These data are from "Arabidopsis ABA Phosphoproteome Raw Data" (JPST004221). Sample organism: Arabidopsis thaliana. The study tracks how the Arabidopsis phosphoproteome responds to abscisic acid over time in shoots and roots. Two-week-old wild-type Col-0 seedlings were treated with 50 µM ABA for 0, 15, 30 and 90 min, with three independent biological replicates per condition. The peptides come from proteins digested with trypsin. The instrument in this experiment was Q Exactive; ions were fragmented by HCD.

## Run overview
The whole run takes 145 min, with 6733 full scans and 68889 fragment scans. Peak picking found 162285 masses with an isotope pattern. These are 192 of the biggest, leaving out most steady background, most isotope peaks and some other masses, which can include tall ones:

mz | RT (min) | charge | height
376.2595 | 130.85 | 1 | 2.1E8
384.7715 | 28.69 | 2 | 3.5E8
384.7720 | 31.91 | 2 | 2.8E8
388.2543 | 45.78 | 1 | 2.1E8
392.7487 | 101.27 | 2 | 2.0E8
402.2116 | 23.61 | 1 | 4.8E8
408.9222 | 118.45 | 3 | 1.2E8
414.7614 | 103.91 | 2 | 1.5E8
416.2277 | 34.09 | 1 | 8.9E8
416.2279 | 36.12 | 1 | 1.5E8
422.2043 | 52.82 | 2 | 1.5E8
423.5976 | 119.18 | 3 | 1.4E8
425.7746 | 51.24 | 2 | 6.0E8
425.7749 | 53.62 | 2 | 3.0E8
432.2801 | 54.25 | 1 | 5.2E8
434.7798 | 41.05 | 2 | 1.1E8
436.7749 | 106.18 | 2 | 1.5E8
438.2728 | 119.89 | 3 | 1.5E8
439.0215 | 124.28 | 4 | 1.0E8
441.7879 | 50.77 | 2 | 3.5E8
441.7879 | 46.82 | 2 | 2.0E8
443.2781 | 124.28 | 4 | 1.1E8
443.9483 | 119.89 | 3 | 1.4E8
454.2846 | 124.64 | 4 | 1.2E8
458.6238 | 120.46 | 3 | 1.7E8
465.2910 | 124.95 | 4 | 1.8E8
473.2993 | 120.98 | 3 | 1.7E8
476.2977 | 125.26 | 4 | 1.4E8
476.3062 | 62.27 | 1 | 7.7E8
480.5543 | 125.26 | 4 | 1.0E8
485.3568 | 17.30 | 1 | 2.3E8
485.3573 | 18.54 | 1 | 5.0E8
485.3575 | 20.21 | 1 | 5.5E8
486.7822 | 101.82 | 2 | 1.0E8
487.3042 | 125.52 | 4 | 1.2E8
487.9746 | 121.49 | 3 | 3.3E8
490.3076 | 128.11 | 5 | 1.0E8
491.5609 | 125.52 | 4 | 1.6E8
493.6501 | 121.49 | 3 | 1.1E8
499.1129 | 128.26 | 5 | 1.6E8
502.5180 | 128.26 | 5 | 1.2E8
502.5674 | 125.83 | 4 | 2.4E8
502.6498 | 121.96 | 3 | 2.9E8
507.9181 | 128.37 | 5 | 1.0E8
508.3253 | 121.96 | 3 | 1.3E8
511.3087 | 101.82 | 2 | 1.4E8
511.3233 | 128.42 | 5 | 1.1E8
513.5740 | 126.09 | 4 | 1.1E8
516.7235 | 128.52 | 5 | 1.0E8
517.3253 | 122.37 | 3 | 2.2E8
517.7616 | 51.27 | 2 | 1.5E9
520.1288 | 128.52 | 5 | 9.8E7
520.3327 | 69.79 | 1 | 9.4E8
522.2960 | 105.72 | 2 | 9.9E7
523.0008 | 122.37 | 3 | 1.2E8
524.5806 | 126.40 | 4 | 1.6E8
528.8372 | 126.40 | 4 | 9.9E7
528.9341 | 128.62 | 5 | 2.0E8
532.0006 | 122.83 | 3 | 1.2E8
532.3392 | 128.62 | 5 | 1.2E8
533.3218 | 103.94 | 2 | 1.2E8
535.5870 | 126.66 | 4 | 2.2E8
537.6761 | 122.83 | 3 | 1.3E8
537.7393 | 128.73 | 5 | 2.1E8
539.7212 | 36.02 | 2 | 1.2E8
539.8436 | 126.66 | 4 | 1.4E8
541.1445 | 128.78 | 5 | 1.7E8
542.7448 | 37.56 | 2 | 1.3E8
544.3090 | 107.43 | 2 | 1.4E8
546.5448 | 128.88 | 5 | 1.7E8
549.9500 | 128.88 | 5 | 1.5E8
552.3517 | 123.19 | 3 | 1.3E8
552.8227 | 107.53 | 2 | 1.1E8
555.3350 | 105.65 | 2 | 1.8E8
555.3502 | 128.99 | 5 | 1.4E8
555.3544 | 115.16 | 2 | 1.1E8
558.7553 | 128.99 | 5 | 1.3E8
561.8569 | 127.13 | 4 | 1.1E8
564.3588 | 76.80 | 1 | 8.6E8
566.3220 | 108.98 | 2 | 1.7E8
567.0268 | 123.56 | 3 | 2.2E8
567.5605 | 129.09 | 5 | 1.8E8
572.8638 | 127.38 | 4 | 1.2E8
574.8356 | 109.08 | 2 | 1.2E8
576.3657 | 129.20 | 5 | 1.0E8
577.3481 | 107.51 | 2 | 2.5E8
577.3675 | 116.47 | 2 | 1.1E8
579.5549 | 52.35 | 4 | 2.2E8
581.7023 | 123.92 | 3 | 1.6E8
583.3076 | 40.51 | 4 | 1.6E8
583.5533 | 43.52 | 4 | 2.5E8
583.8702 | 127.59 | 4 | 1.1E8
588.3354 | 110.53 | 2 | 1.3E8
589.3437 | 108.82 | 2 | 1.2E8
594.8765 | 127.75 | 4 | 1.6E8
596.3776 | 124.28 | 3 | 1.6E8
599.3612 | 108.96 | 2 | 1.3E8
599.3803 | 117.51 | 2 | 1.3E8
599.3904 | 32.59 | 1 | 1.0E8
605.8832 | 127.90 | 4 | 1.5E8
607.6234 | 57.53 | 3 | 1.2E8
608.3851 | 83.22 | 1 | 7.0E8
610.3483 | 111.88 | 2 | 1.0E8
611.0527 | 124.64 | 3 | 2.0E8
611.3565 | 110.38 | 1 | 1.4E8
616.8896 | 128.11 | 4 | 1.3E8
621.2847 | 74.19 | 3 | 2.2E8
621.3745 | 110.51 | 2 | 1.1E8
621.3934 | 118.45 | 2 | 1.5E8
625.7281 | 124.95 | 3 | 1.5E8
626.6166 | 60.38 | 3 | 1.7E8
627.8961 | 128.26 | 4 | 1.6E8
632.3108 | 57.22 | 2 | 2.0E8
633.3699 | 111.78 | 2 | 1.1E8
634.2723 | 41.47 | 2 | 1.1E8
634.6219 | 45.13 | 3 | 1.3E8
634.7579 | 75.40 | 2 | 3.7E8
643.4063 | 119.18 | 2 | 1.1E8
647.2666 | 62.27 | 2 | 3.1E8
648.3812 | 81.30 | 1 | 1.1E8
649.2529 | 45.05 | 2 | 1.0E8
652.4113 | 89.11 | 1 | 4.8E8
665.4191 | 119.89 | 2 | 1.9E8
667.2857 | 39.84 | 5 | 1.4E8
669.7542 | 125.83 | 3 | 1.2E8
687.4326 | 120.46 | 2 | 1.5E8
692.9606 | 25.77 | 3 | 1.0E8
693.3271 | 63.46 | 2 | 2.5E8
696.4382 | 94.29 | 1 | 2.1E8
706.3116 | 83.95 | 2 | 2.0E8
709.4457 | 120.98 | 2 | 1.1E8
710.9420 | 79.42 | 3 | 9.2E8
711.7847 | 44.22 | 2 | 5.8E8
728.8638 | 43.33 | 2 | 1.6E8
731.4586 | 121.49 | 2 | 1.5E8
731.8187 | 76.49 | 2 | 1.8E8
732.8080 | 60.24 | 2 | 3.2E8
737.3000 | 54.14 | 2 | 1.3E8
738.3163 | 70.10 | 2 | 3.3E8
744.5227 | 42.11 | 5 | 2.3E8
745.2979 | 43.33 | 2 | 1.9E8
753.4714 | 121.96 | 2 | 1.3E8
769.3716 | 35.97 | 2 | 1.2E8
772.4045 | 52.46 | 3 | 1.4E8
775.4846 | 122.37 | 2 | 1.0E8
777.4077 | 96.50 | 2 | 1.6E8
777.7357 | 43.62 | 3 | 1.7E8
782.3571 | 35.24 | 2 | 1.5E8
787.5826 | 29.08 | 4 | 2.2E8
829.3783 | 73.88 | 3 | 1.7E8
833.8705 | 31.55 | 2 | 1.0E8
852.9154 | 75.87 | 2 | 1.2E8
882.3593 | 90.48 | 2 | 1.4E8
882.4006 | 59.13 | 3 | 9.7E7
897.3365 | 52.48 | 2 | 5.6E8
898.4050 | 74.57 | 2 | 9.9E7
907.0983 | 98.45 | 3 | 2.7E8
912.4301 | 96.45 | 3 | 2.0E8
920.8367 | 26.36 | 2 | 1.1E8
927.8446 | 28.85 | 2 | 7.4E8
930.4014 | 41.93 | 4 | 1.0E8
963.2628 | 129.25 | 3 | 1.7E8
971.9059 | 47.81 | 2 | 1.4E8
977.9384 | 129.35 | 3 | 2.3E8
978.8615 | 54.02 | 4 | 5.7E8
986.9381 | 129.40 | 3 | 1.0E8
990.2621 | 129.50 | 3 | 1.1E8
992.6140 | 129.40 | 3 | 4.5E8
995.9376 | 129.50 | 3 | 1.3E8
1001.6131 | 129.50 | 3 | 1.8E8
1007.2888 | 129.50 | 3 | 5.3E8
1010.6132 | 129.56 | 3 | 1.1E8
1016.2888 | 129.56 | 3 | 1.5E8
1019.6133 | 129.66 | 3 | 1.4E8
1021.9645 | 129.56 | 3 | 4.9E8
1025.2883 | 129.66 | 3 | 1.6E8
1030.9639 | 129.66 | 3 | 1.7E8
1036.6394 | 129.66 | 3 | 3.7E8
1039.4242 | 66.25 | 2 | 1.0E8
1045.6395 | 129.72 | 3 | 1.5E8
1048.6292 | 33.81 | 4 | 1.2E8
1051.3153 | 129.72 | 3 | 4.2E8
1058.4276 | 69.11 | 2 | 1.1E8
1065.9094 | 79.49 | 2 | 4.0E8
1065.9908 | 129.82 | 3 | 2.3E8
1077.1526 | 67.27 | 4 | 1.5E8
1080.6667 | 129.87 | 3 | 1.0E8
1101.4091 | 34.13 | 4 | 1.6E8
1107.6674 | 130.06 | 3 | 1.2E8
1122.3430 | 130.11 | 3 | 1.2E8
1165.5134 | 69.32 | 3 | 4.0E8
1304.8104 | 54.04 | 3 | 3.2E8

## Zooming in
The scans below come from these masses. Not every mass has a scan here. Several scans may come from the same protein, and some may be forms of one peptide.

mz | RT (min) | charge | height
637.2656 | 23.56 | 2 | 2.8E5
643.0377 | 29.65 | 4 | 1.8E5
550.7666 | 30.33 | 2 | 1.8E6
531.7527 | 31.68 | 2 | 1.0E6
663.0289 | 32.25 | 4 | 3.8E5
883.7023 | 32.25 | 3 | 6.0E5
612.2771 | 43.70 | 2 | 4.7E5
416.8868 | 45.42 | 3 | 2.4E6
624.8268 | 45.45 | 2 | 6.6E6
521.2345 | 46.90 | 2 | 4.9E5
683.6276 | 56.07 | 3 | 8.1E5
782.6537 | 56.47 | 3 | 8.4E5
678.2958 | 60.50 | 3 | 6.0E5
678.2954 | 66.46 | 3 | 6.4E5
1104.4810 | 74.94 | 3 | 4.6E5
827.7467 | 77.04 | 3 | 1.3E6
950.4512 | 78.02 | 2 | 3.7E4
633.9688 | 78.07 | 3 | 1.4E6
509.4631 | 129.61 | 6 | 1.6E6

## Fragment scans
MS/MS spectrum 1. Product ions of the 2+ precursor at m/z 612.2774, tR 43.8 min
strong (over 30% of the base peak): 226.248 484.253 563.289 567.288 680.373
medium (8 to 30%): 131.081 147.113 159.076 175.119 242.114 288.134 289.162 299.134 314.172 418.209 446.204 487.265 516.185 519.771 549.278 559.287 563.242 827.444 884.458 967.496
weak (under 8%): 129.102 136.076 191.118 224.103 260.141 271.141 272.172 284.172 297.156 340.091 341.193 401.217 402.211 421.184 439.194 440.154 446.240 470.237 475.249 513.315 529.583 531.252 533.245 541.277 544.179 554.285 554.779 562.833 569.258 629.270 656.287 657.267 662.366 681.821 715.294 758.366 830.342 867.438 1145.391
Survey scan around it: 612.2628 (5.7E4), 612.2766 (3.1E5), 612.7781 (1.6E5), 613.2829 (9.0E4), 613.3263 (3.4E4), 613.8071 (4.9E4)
Peptide call: no confident match

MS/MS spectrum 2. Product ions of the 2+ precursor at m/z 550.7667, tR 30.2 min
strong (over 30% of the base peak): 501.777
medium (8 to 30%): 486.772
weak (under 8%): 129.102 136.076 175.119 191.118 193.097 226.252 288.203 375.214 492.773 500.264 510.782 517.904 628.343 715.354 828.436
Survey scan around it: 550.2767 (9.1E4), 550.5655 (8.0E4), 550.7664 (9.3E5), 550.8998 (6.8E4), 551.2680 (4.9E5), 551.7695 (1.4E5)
Peptide call: AFRPSSS(ph)IR
Certainty: 40%
Other candidates: AFRPS(ph)SSIR, probability 30%; AFRPSS(ph)SIR, probability 20%
The doubt is over which residue is modified.
Fragment assignments for the first candidate:
175.119 y1
288.203 y2
375.214 b3
628.343 y6-H3PO4
715.354 b7-H3PO4
828.436 b8-H3PO4
191.118 a2
501.777 precursor-H3PO4^2

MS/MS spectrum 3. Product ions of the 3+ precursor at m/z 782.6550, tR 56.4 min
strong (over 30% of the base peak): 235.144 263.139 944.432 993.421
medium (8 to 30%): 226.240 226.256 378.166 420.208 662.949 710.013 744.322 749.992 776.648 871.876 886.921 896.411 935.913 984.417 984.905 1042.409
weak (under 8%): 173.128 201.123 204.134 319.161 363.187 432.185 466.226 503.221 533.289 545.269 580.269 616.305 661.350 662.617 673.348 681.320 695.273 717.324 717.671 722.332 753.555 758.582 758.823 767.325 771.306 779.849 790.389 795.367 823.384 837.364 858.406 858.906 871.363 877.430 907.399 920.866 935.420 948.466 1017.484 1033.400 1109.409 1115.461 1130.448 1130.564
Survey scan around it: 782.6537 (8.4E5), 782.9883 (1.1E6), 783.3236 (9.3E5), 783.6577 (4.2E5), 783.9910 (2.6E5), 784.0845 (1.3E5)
Peptide call: YVDGAS(ph)DDSKLS(ph)ASEQLGSEK
Certainty: 98%
Other candidates: -
Fragment assignments:
363.187 y3
420.208 y4
533.289 y5
661.350 y6
790.389 y7
877.430 y8
948.466 y9
1115.461 y10
722.332 y13^2
779.849 y14^2
837.364 y15^2
920.866 y16^2
984.905 y18^2
1042.409 y19^2
695.273 y19^3
263.139 b2
378.166 b3
466.226 y9-NH3^2
1017.484 y10-H3PO4
1130.564 y11-H3PO4
673.348 y13-H3PO4^2
871.876 y16-H3PO4^2
907.399 y17-H3PO4^2
935.913 y18-H3PO4^2
993.421 y19-H3PO4^2
1033.400 y19-H2O^2
235.144 a2
749.992 precursor-H3PO4^3
776.648 precursor-H2O^3

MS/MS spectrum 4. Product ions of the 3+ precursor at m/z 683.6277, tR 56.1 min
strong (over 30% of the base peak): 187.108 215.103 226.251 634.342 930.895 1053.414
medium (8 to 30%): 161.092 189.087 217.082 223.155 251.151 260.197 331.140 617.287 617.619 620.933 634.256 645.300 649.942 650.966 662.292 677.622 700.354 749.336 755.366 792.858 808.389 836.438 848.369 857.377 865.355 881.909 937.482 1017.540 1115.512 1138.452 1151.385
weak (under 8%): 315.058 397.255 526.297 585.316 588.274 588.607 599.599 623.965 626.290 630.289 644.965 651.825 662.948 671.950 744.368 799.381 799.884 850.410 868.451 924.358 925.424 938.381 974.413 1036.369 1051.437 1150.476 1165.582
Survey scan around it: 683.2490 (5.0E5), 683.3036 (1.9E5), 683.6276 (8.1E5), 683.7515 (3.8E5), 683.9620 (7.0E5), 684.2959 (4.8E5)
Peptide call: TSM(ox)ESPHLS(ph)DLNDEHIK
Certainty: 99%
Other candidates: -
Fragment assignments:
260.197 y2
397.255 y3
526.297 y4
755.366 y6
868.451 y7
1150.476 y9
749.336 y12^2
792.858 y13^2
857.377 y14^2
930.895 y15^2
620.933 y15^3
974.413 y16^2
649.942 y16^3
189.087 b2
1165.582 y10-H3PO4
651.825 y11-H3PO4^2
700.354 y12-H3PO4^2
808.389 y14-H3PO4^2
848.369 y14-H2O^2
881.909 y15-H3PO4^2
925.424 y16-H3PO4^2
161.092 a2
650.966 precursor-H3PO4^3
662.292 precursor-CH4SO^3
677.622 precursor-H2O^3

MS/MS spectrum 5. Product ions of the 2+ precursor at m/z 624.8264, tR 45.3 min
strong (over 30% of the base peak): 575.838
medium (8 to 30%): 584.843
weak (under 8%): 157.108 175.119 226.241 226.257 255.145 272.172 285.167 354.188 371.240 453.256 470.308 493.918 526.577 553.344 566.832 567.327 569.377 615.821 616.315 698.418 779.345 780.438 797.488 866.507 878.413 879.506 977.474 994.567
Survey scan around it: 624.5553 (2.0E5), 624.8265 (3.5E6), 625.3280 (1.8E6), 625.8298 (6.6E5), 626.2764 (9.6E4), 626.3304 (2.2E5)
Peptide call: RQS(ph)VEVVVPR
Certainty: 99%
Other candidates: -
Fragment assignments:
175.119 y1
272.172 y2
371.240 y3
470.308 y4
569.377 y5
698.418 y6
797.488 y7
285.167 b2
779.345 b6
878.413 b7
977.474 b8
157.108 y1-H2O
255.145 y2-NH3
866.507 y8-H3PO4
994.567 y9-H3PO4
354.188 b3-H3PO4
453.256 b4-H3PO4
780.438 b7-H3PO4
879.506 b8-H3PO4
575.838 precursor-H3PO4^2
615.821 precursor-H2O^2
616.315 precursor-NH3^2

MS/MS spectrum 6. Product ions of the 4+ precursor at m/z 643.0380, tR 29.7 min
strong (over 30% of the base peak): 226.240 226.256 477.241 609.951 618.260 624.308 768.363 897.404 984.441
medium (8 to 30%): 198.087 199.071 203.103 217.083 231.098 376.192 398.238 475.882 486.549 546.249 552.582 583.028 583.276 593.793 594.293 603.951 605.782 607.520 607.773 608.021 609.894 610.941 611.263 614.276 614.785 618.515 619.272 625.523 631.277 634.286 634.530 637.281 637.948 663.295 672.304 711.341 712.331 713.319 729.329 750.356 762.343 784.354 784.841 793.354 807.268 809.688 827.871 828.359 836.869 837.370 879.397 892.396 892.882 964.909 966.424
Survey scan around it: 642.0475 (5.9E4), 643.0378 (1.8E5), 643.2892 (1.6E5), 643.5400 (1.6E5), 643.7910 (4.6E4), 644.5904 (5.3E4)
Peptide call: ETPGHHAPVSNTDNQSEGSFTSNR
Certainty: 90%
Other candidates: -
Fragment assignments:
376.192 y3
477.241 y4
624.308 y5
711.341 y6
768.363 y7
897.404 y8
984.441 y9
231.098 b2
614.785 b12^2
672.304 b13^2
729.329 b14^2
486.549 b14^3
793.354 b15^2
836.869 b16^2
750.356 y7-H2O
879.397 y8-H2O
966.424 y9-H2O
605.782 b12-H2O^2
663.295 b13-H2O^2
784.354 b15-H2O^2
784.841 b15-NH3^2
827.871 b16-H2O^2
828.359 b16-NH3^2
892.396 b17-H2O^2
892.882 b17-NH3^2
964.909 b19-NH3^2
203.103 a2
199.071 int TD-H2O
217.083 int TD
614.276 int PVSNTD
837.370 b16^2 M+1

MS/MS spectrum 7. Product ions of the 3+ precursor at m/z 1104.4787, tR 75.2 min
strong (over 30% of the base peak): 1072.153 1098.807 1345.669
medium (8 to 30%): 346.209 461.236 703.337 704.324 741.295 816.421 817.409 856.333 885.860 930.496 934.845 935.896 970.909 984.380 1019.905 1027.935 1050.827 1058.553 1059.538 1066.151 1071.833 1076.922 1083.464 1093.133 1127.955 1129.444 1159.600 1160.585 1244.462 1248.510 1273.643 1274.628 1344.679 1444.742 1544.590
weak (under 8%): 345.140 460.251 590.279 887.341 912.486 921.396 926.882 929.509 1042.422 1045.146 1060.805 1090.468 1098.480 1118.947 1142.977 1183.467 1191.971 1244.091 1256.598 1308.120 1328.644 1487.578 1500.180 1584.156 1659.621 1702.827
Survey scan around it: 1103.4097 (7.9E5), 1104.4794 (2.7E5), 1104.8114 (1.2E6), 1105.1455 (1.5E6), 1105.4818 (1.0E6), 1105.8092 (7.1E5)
Peptide call: TNES(ph)GEEM(ox)LKEHEEEVANTELLNENGAAK
Certainty: 90%
Other candidates: -
Fragment assignments:
346.209 y4
460.251 y5
703.337 y7
816.421 y8
929.509 y9
1058.553 y10
1159.600 y11
1273.643 y12
1344.679 y13
345.140 b3
741.295 b12^2
934.845 b15^2
984.380 b16^2
1019.905 b17^2
1076.922 b18^2
1191.971 b20^2
1248.510 b21^2
912.486 y9-NH3
1256.598 y12-NH3
1160.585 y21-H2O^2
885.860 b15-H3PO4^2
970.909 b17-H3PO4^2
1027.935 b18-H3PO4^2
1118.947 b19-NH3^2
1142.977 b20-H3PO4^2
1183.467 b20-NH3^2
1071.833 precursor-H3PO4^3
1098.480 precursor-H2O^3
1098.807 precursor-NH3^3

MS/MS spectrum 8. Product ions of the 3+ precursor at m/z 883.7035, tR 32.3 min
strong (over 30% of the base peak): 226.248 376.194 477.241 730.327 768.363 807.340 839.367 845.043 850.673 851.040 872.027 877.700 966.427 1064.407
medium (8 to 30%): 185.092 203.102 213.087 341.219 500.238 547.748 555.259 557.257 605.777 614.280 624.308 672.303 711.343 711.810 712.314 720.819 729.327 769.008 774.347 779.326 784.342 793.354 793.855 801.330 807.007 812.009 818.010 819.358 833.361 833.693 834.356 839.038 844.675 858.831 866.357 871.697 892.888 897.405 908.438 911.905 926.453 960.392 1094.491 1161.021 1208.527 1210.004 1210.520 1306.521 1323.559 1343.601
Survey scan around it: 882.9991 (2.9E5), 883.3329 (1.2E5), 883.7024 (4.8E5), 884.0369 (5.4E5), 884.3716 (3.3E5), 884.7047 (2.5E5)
Compared with scan 6, this peptide measures about 79.97 Da heavier. The peaks in common include that scan's b14^2, b15^2, y3, y4, y5, y6, y7 and y8. Shifted by that mass: scan 6's y9 to 1064.407.
Peptide call: ETPGHHAPVSNTDNQS(ph)EGSFTSNR
Certainty: 99%
Other candidates: -
Fragment assignments:
376.194 y3
477.241 y4
624.308 y5
711.343 y6
768.363 y7
897.405 y8
1064.407 y9
1306.521 y11
960.392 y17^2
1210.004 y22^2
807.007 y22^3
730.327 b7
926.453 b9
1343.601 b13
672.303 b13^2
729.327 b14^2
793.354 b15^2
966.427 y9-H3PO4
1094.491 y10-H3PO4
547.748 y10-H3PO4^2
1208.527 y11-H3PO4
1323.559 y12-H3PO4
1161.021 y22-H3PO4^2
213.087 b2-H2O
712.314 b7-H2O
908.438 b9-H2O
555.259 b11-H2O^2
605.777 b12-H2O^2
720.819 b14-NH3^2
784.342 b15-H2O^2
203.102 a2
851.040 precursor-H3PO4^3
877.700 precursor-H2O^3
500.238 int PGHHA
614.280 int PVSNTD
793.855 b15^2 M+1
807.340 y22^3 M+1

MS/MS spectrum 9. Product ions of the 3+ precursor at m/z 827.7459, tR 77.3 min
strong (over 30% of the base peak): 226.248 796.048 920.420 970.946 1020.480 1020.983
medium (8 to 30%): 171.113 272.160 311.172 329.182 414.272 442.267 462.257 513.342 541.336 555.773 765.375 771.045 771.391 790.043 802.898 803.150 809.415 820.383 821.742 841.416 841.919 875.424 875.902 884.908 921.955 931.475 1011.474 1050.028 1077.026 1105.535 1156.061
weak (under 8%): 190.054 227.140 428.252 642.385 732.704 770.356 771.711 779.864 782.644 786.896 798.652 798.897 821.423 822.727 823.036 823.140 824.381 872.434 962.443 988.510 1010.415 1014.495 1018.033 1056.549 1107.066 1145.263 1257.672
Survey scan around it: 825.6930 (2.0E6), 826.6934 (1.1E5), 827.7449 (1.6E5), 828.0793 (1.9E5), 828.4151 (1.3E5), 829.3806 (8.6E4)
Peptide call: GITGLVTAETNS(ph)PTKPSDAVSVEK
Certainty: 80%
Other candidates: GITGLVTAET(ph)NSPTKPSDAVSVEK, probability 10%
The doubt is over which residue is modified.
Fragment assignments for the first candidate:
462.257 y4
931.475 y9
1257.672 y12
820.383 y15^2
884.908 y16^2
920.420 y17^2
970.946 y18^2
1020.480 y19^2
1077.026 y20^2
1105.535 y21^2
1156.061 y22^2
771.045 y22^3
171.113 b2
272.160 b3
329.182 b4
442.267 b5
541.336 b6
642.385 b7
771.391 y15-H3PO4^2
875.902 y16-H2O^2
921.955 y18-H3PO4^2
962.443 y18-NH3^2
1011.474 y19-H2O^2
1056.549 y21-H3PO4^2
1107.066 y22-H3PO4^2
311.172 b4-H2O
414.272 a5
513.342 a6
821.742 precursor-H2O^3
1020.983 y19^2 M+1

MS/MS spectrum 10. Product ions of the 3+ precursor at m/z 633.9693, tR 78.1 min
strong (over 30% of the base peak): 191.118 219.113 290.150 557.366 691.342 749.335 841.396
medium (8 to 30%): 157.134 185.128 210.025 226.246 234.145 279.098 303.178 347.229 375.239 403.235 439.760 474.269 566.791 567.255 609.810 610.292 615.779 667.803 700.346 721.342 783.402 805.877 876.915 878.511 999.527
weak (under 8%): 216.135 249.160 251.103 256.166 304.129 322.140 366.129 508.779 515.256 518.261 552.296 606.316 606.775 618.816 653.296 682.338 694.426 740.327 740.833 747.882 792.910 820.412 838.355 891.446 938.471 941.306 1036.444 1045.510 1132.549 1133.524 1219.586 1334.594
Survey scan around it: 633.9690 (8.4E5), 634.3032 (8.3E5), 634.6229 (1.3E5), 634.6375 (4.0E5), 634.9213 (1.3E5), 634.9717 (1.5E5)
Peptide call: FAAIYDSSS(ph)PSHPLLSK
Certainty: 98%
Other candidates: -
Fragment assignments:
234.145 y2
347.229 y3
557.366 y5
694.426 y6
878.511 y8
439.760 y8^2
1045.510 y9
1132.549 y10
610.292 y11^2
1334.594 y12
667.803 y12^2
749.335 y13^2
805.877 y14^2
841.396 y15^2
876.915 y16^2
219.113 b2
290.150 b3
403.235 b4
216.135 y2-H2O
474.269 y9-H3PO4^2
618.816 y12-H3PO4^2
700.346 y13-H3PO4^2
740.327 y13-H2O^2
191.118 a2
375.239 a4
157.134 int AI-CO
185.128 int AI
251.103 int YD-CO
256.166 int AAI
279.098 int YD
366.129 int YDS
740.833 y13-H2O^2 M+1

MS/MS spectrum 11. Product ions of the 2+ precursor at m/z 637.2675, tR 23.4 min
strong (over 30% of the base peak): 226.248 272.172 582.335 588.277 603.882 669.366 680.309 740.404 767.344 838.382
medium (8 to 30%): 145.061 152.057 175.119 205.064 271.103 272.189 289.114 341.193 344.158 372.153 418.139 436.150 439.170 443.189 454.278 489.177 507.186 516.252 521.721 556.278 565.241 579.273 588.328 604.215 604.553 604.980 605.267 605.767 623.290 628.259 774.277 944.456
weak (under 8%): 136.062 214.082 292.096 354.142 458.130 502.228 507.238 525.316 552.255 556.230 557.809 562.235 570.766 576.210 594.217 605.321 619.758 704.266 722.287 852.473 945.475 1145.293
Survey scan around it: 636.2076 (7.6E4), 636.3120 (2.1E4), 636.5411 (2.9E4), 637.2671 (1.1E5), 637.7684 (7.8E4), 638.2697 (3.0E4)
Peptide call: SGSGM(ox)ASGAIS(ph)PR
Certainty: 99%
Other candidates: -
Fragment assignments:
175.119 y1
272.172 y2
439.170 y3
552.255 y4
623.290 y5
680.309 y6
767.344 y7
838.382 y8
521.721 y10^2
565.241 y11^2
145.061 b2
289.114 b4
436.150 b5
507.186 b6
594.217 b7
341.193 y3-H3PO4
454.278 y4-H3PO4
525.316 y5-H3PO4
582.335 y6-H3PO4
669.366 y7-H3PO4
740.404 y8-H3PO4
944.456 y10-H3PO4
516.252 y11-H3PO4^2
556.230 y11-H2O^2
214.082 b3-H2O
271.103 b4-H2O
372.153 b5-CH4SO
418.139 b5-H2O
443.189 b6-CH4SO
489.177 b6-H2O
576.210 b7-H2O
704.266 b9-H2O
588.277 precursor-H3PO4^2
605.267 precursor-CH4SO^2
628.259 precursor-H2O^2
205.064 int GM(ox)
292.096 int SGM(ox)
605.767 precursor-CH4SO^2 M+1

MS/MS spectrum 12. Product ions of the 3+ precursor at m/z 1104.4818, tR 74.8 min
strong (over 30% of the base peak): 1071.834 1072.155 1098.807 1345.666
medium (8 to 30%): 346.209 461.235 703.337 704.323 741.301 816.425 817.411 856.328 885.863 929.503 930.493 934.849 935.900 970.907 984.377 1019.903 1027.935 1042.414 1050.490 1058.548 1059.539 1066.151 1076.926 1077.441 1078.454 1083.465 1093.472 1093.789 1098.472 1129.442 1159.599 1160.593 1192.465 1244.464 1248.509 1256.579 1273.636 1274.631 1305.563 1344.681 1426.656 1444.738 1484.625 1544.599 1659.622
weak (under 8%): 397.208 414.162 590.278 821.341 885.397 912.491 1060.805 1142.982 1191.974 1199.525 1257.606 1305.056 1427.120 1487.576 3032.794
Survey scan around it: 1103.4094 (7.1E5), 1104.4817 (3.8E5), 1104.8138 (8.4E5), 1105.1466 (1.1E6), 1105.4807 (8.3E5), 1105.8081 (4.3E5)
The same precursor as scan 7 and at about the same time. Recurring here: scan 7's y4, y7, y8, y9, y10, y11, y12 and y13.
Peptide call: TNES(ph)GEEM(ox)LKEHEEEVANTELLNENGAAK
Certainty: 85%
Other candidates: T(ph)NESGEEM(ox)LKEHEEEVANTELLNENGAAK, probability 5%
The doubt is over which residue is modified.
Fragment assignments for the first candidate:
346.209 y4
703.337 y7
816.425 y8
929.503 y9
1058.548 y10
1159.599 y11
1273.636 y12
1344.681 y13
934.849 b15^2
984.377 b16^2
1019.903 b17^2
1076.926 b18^2
1191.974 b20^2
1248.509 b21^2
1305.056 b22^2
414.162 b4-H3PO4
821.341 b14-H3PO4^2
885.863 b15-H3PO4^2
970.907 b17-H3PO4^2
1027.935 b18-H3PO4^2
1078.454 b19-H3PO4^2
1142.982 b20-H3PO4^2
1199.525 b21-H3PO4^2
1071.834 precursor-H3PO4^3
1098.472 precursor-H2O^3
1098.807 precursor-NH3^3
1305.563 b22^2 M+1

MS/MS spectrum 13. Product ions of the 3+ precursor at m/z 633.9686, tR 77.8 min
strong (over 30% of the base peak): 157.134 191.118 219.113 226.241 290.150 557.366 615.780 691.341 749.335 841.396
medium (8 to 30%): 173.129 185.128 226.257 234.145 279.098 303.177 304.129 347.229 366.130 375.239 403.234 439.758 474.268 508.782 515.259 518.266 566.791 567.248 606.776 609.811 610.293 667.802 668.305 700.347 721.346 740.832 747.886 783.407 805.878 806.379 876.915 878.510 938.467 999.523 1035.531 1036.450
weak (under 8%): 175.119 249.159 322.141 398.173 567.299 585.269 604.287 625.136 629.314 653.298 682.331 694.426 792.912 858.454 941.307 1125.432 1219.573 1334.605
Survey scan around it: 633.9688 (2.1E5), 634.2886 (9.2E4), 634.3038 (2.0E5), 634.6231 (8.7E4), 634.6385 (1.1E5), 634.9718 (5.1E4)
Same precursor as scan 10 and at about the same time. Recurring here: scan 10's y8^2, y11^2, y12, y12^2, y13^2, y14^2, y15^2 and y16^2.
Peptide call: FAAIYDSSS(ph)PSHPLLSK
Certainty: 95%
Other candidates: -
Fragment assignments:
234.145 y2
347.229 y3
557.366 y5
694.426 y6
878.510 y8
439.758 y8^2
1219.573 y11
610.293 y11^2
1334.605 y12
667.802 y12^2
749.335 y13^2
805.878 y14^2
841.396 y15^2
876.915 y16^2
219.113 b2
290.150 b3
403.234 b4
474.268 y9-H3PO4^2
700.347 y13-H3PO4^2
191.118 a2
375.239 a4
157.134 int AI-CO
185.128 int AI
279.098 int YD
366.130 int YDS
668.305 y12^2 M+1
806.379 y14^2 M+1

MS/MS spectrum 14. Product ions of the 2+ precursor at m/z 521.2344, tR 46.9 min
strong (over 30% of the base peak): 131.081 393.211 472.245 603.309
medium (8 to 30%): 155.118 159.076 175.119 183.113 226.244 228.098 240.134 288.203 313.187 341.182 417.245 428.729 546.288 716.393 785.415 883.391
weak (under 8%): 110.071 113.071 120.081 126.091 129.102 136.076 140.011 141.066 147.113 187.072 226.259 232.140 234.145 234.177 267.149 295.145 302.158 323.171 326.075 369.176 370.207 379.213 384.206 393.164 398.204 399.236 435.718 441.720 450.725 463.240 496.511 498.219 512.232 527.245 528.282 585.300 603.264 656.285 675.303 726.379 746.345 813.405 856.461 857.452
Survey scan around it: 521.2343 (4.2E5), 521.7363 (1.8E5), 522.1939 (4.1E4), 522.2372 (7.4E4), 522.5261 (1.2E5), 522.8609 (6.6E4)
Peptide call: SAS(ph)LGEELR
Certainty: 99%
Other candidates: -
Fragment assignments:
175.119 y1
288.203 y2
417.245 y3
546.288 y4
603.309 y5
302.158 y5^2
716.393 y6
883.391 y7
159.076 b2
326.075 b3
399.236 y3-H2O
528.282 y4-H2O
585.300 y5-H2O
785.415 y7-H3PO4
393.211 y7-H3PO4^2
428.729 y8-H3PO4^2
141.066 b2-H2O
228.098 b3-H3PO4
341.182 b4-H3PO4
398.204 b5-H3PO4
527.245 b6-H3PO4
656.285 b7-H3PO4
131.081 a2
472.245 precursor-H3PO4^2
512.232 precursor-H2O^2
187.072 int GE

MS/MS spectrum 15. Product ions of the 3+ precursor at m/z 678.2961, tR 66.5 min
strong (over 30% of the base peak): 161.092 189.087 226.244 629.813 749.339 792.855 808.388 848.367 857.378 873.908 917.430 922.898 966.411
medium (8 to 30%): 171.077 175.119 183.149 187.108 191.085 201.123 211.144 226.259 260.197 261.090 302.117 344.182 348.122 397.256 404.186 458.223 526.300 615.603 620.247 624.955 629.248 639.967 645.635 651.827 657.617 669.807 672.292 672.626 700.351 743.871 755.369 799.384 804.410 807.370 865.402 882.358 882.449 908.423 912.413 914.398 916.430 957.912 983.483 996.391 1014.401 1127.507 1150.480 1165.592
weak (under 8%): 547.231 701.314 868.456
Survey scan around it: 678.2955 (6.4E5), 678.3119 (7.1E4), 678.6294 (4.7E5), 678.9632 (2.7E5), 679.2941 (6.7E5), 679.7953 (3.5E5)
Against scan 4, the neutral mass is about 15.99 Da lighter. The peaks in common include that scan's y3, y4, y6, y7, y9, y12^2, y13^2 and y14^2. Shifted by that mass, divided by the ion's charge: that scan's y15^2 to 922.898, y15^3 to 615.603, y16^2 to 966.411.
Peptide call: TSMESPHLS(ph)DLNDEHIK
Certainty: 99%
Other candidates: -
Fragment assignments:
260.197 y2
397.256 y3
526.300 y4
755.369 y6
868.456 y7
983.483 y8
1150.480 y9
749.339 y12^2
792.855 y13^2
857.378 y14^2
922.898 y15^2
615.603 y15^3
966.411 y16^2
189.087 b2
1165.592 y10-H3PO4
651.827 y11-H3PO4^2
700.351 y12-H3PO4^2
743.871 y13-H3PO4^2
808.388 y14-H3PO4^2
848.367 y14-H2O^2
873.908 y15-H3PO4^2
917.430 y16-H3PO4^2
171.077 b2-H2O
302.117 b3-H2O
161.092 a2
645.635 precursor-H3PO4^3
672.292 precursor-H2O^3
672.626 precursor-NH3^3
261.090 int ME
348.122 int SME

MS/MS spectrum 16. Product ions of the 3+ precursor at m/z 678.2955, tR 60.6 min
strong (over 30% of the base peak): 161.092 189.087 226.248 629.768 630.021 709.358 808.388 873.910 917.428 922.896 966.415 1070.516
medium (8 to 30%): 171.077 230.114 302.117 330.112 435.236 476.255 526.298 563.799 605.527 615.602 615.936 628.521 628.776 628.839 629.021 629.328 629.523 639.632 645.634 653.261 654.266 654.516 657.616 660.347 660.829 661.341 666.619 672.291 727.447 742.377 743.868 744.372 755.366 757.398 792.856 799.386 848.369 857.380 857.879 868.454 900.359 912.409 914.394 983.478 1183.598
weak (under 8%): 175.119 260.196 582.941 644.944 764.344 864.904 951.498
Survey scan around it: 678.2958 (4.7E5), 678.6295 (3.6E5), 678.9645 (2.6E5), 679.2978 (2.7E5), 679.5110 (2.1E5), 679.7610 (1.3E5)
Same precursor as scan 15, but 6 min earlier. A modification may sit on another residue here, which would move the fragments between the two sites. The peaks in common include scan 15's y6, y7, y8, y13^2, y14^2, y15^2, y15^3 and y16^2.
Peptide call: TSMES(ph)PHLSDLNDEHIK
Certainty: 99%
Other candidates: -
Fragment assignments:
260.196 y2
526.298 y4
755.366 y6
868.454 y7
983.478 y8
1070.516 y9
1183.598 y10
660.829 y11^2
709.358 y12^2
792.856 y13^2
857.380 y14^2
922.896 y15^2
615.602 y15^3
966.415 y16^2
189.087 b2
743.868 y13-H3PO4^2
808.388 y14-H3PO4^2
848.369 y14-H2O^2
873.910 y15-H3PO4^2
914.394 y15-NH3^2
917.428 y16-H3PO4^2
171.077 b2-H2O
302.117 b3-H2O
161.092 a2
645.634 precursor-H3PO4^3
672.291 precursor-H2O^3
435.236 int PHLS
615.936 y15^3 M+1
744.372 y13-H3PO4^2 M+1
857.879 y14^2 M+1

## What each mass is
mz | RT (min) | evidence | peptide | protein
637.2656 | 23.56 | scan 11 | SGSGM(ox)ASGAIS(ph)PR | SETH6
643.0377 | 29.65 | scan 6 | ETPGHHAPVSNTDNQSEGSFTSNR | TOR1
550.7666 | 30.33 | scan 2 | AFRPSSS(ph)IR (site uncertain) | SETH6
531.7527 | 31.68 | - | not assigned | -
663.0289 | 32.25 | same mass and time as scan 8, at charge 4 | ETPGHHAPVSNTDNQS(ph)EGSFTSNR | TOR1
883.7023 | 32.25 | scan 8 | ETPGHHAPVSNTDNQS(ph)EGSFTSNR | TOR1
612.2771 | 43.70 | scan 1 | not assigned | -
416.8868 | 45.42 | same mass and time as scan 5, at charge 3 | RQS(ph)VEVVVPR | TOR1
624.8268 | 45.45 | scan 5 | RQS(ph)VEVVVPR | TOR1
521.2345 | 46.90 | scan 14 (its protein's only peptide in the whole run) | SAS(ph)LGEELR | DELTA-OAT (rests on one peptide)
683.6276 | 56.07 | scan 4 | TSM(ox)ESPHLS(ph)DLNDEHIK | ABCC4
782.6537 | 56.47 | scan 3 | YVDGAS(ph)DDSKLS(ph)ASEQLGSEK | TOR1
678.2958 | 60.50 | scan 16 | TSMES(ph)PHLSDLNDEHIK | ABCC4
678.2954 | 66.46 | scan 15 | TSMESPHLS(ph)DLNDEHIK | ABCC4
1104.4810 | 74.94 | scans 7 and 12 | TNES(ph)GEEM(ox)LKEHEEEVANTELLNENGAAK | GEBP
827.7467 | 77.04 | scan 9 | GITGLVTAETNS(ph)PTKPSDAVSVEK (site uncertain) | ABCC4
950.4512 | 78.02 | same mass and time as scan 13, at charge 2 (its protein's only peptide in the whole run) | FAAIYDSSS(ph)PSHPLLSK | Choline transporter-like protein (A0A654FWQ0) (rests on one peptide)
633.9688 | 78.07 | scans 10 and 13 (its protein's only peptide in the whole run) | FAAIYDSSS(ph)PSHPLLSK | Choline transporter-like protein (A0A654FWQ0) (rests on one peptide)
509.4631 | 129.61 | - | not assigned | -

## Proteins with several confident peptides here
- Scans 2 and 11: 2 peptides of BTB/POZ domain-containing protein SETH6 (SETH6, O82253). These scans cover residues 19-27 and 520-532 of its 635 residues.
- Scans 3, 5, 6 and 8: 3 peptides of Microtubule-associated protein TORTIFOLIA1 (TOR1, Q9T041). These scans cover residues 327-347, 412-421 and 481-504 of its 864 residues.
- Scans 4, 9, 15 and 16: 2 peptides of ABC transporter C family member 4 (ABCC4, Q7DM58). These scans cover residues 222-245 and 898-914 of its 1516 residues.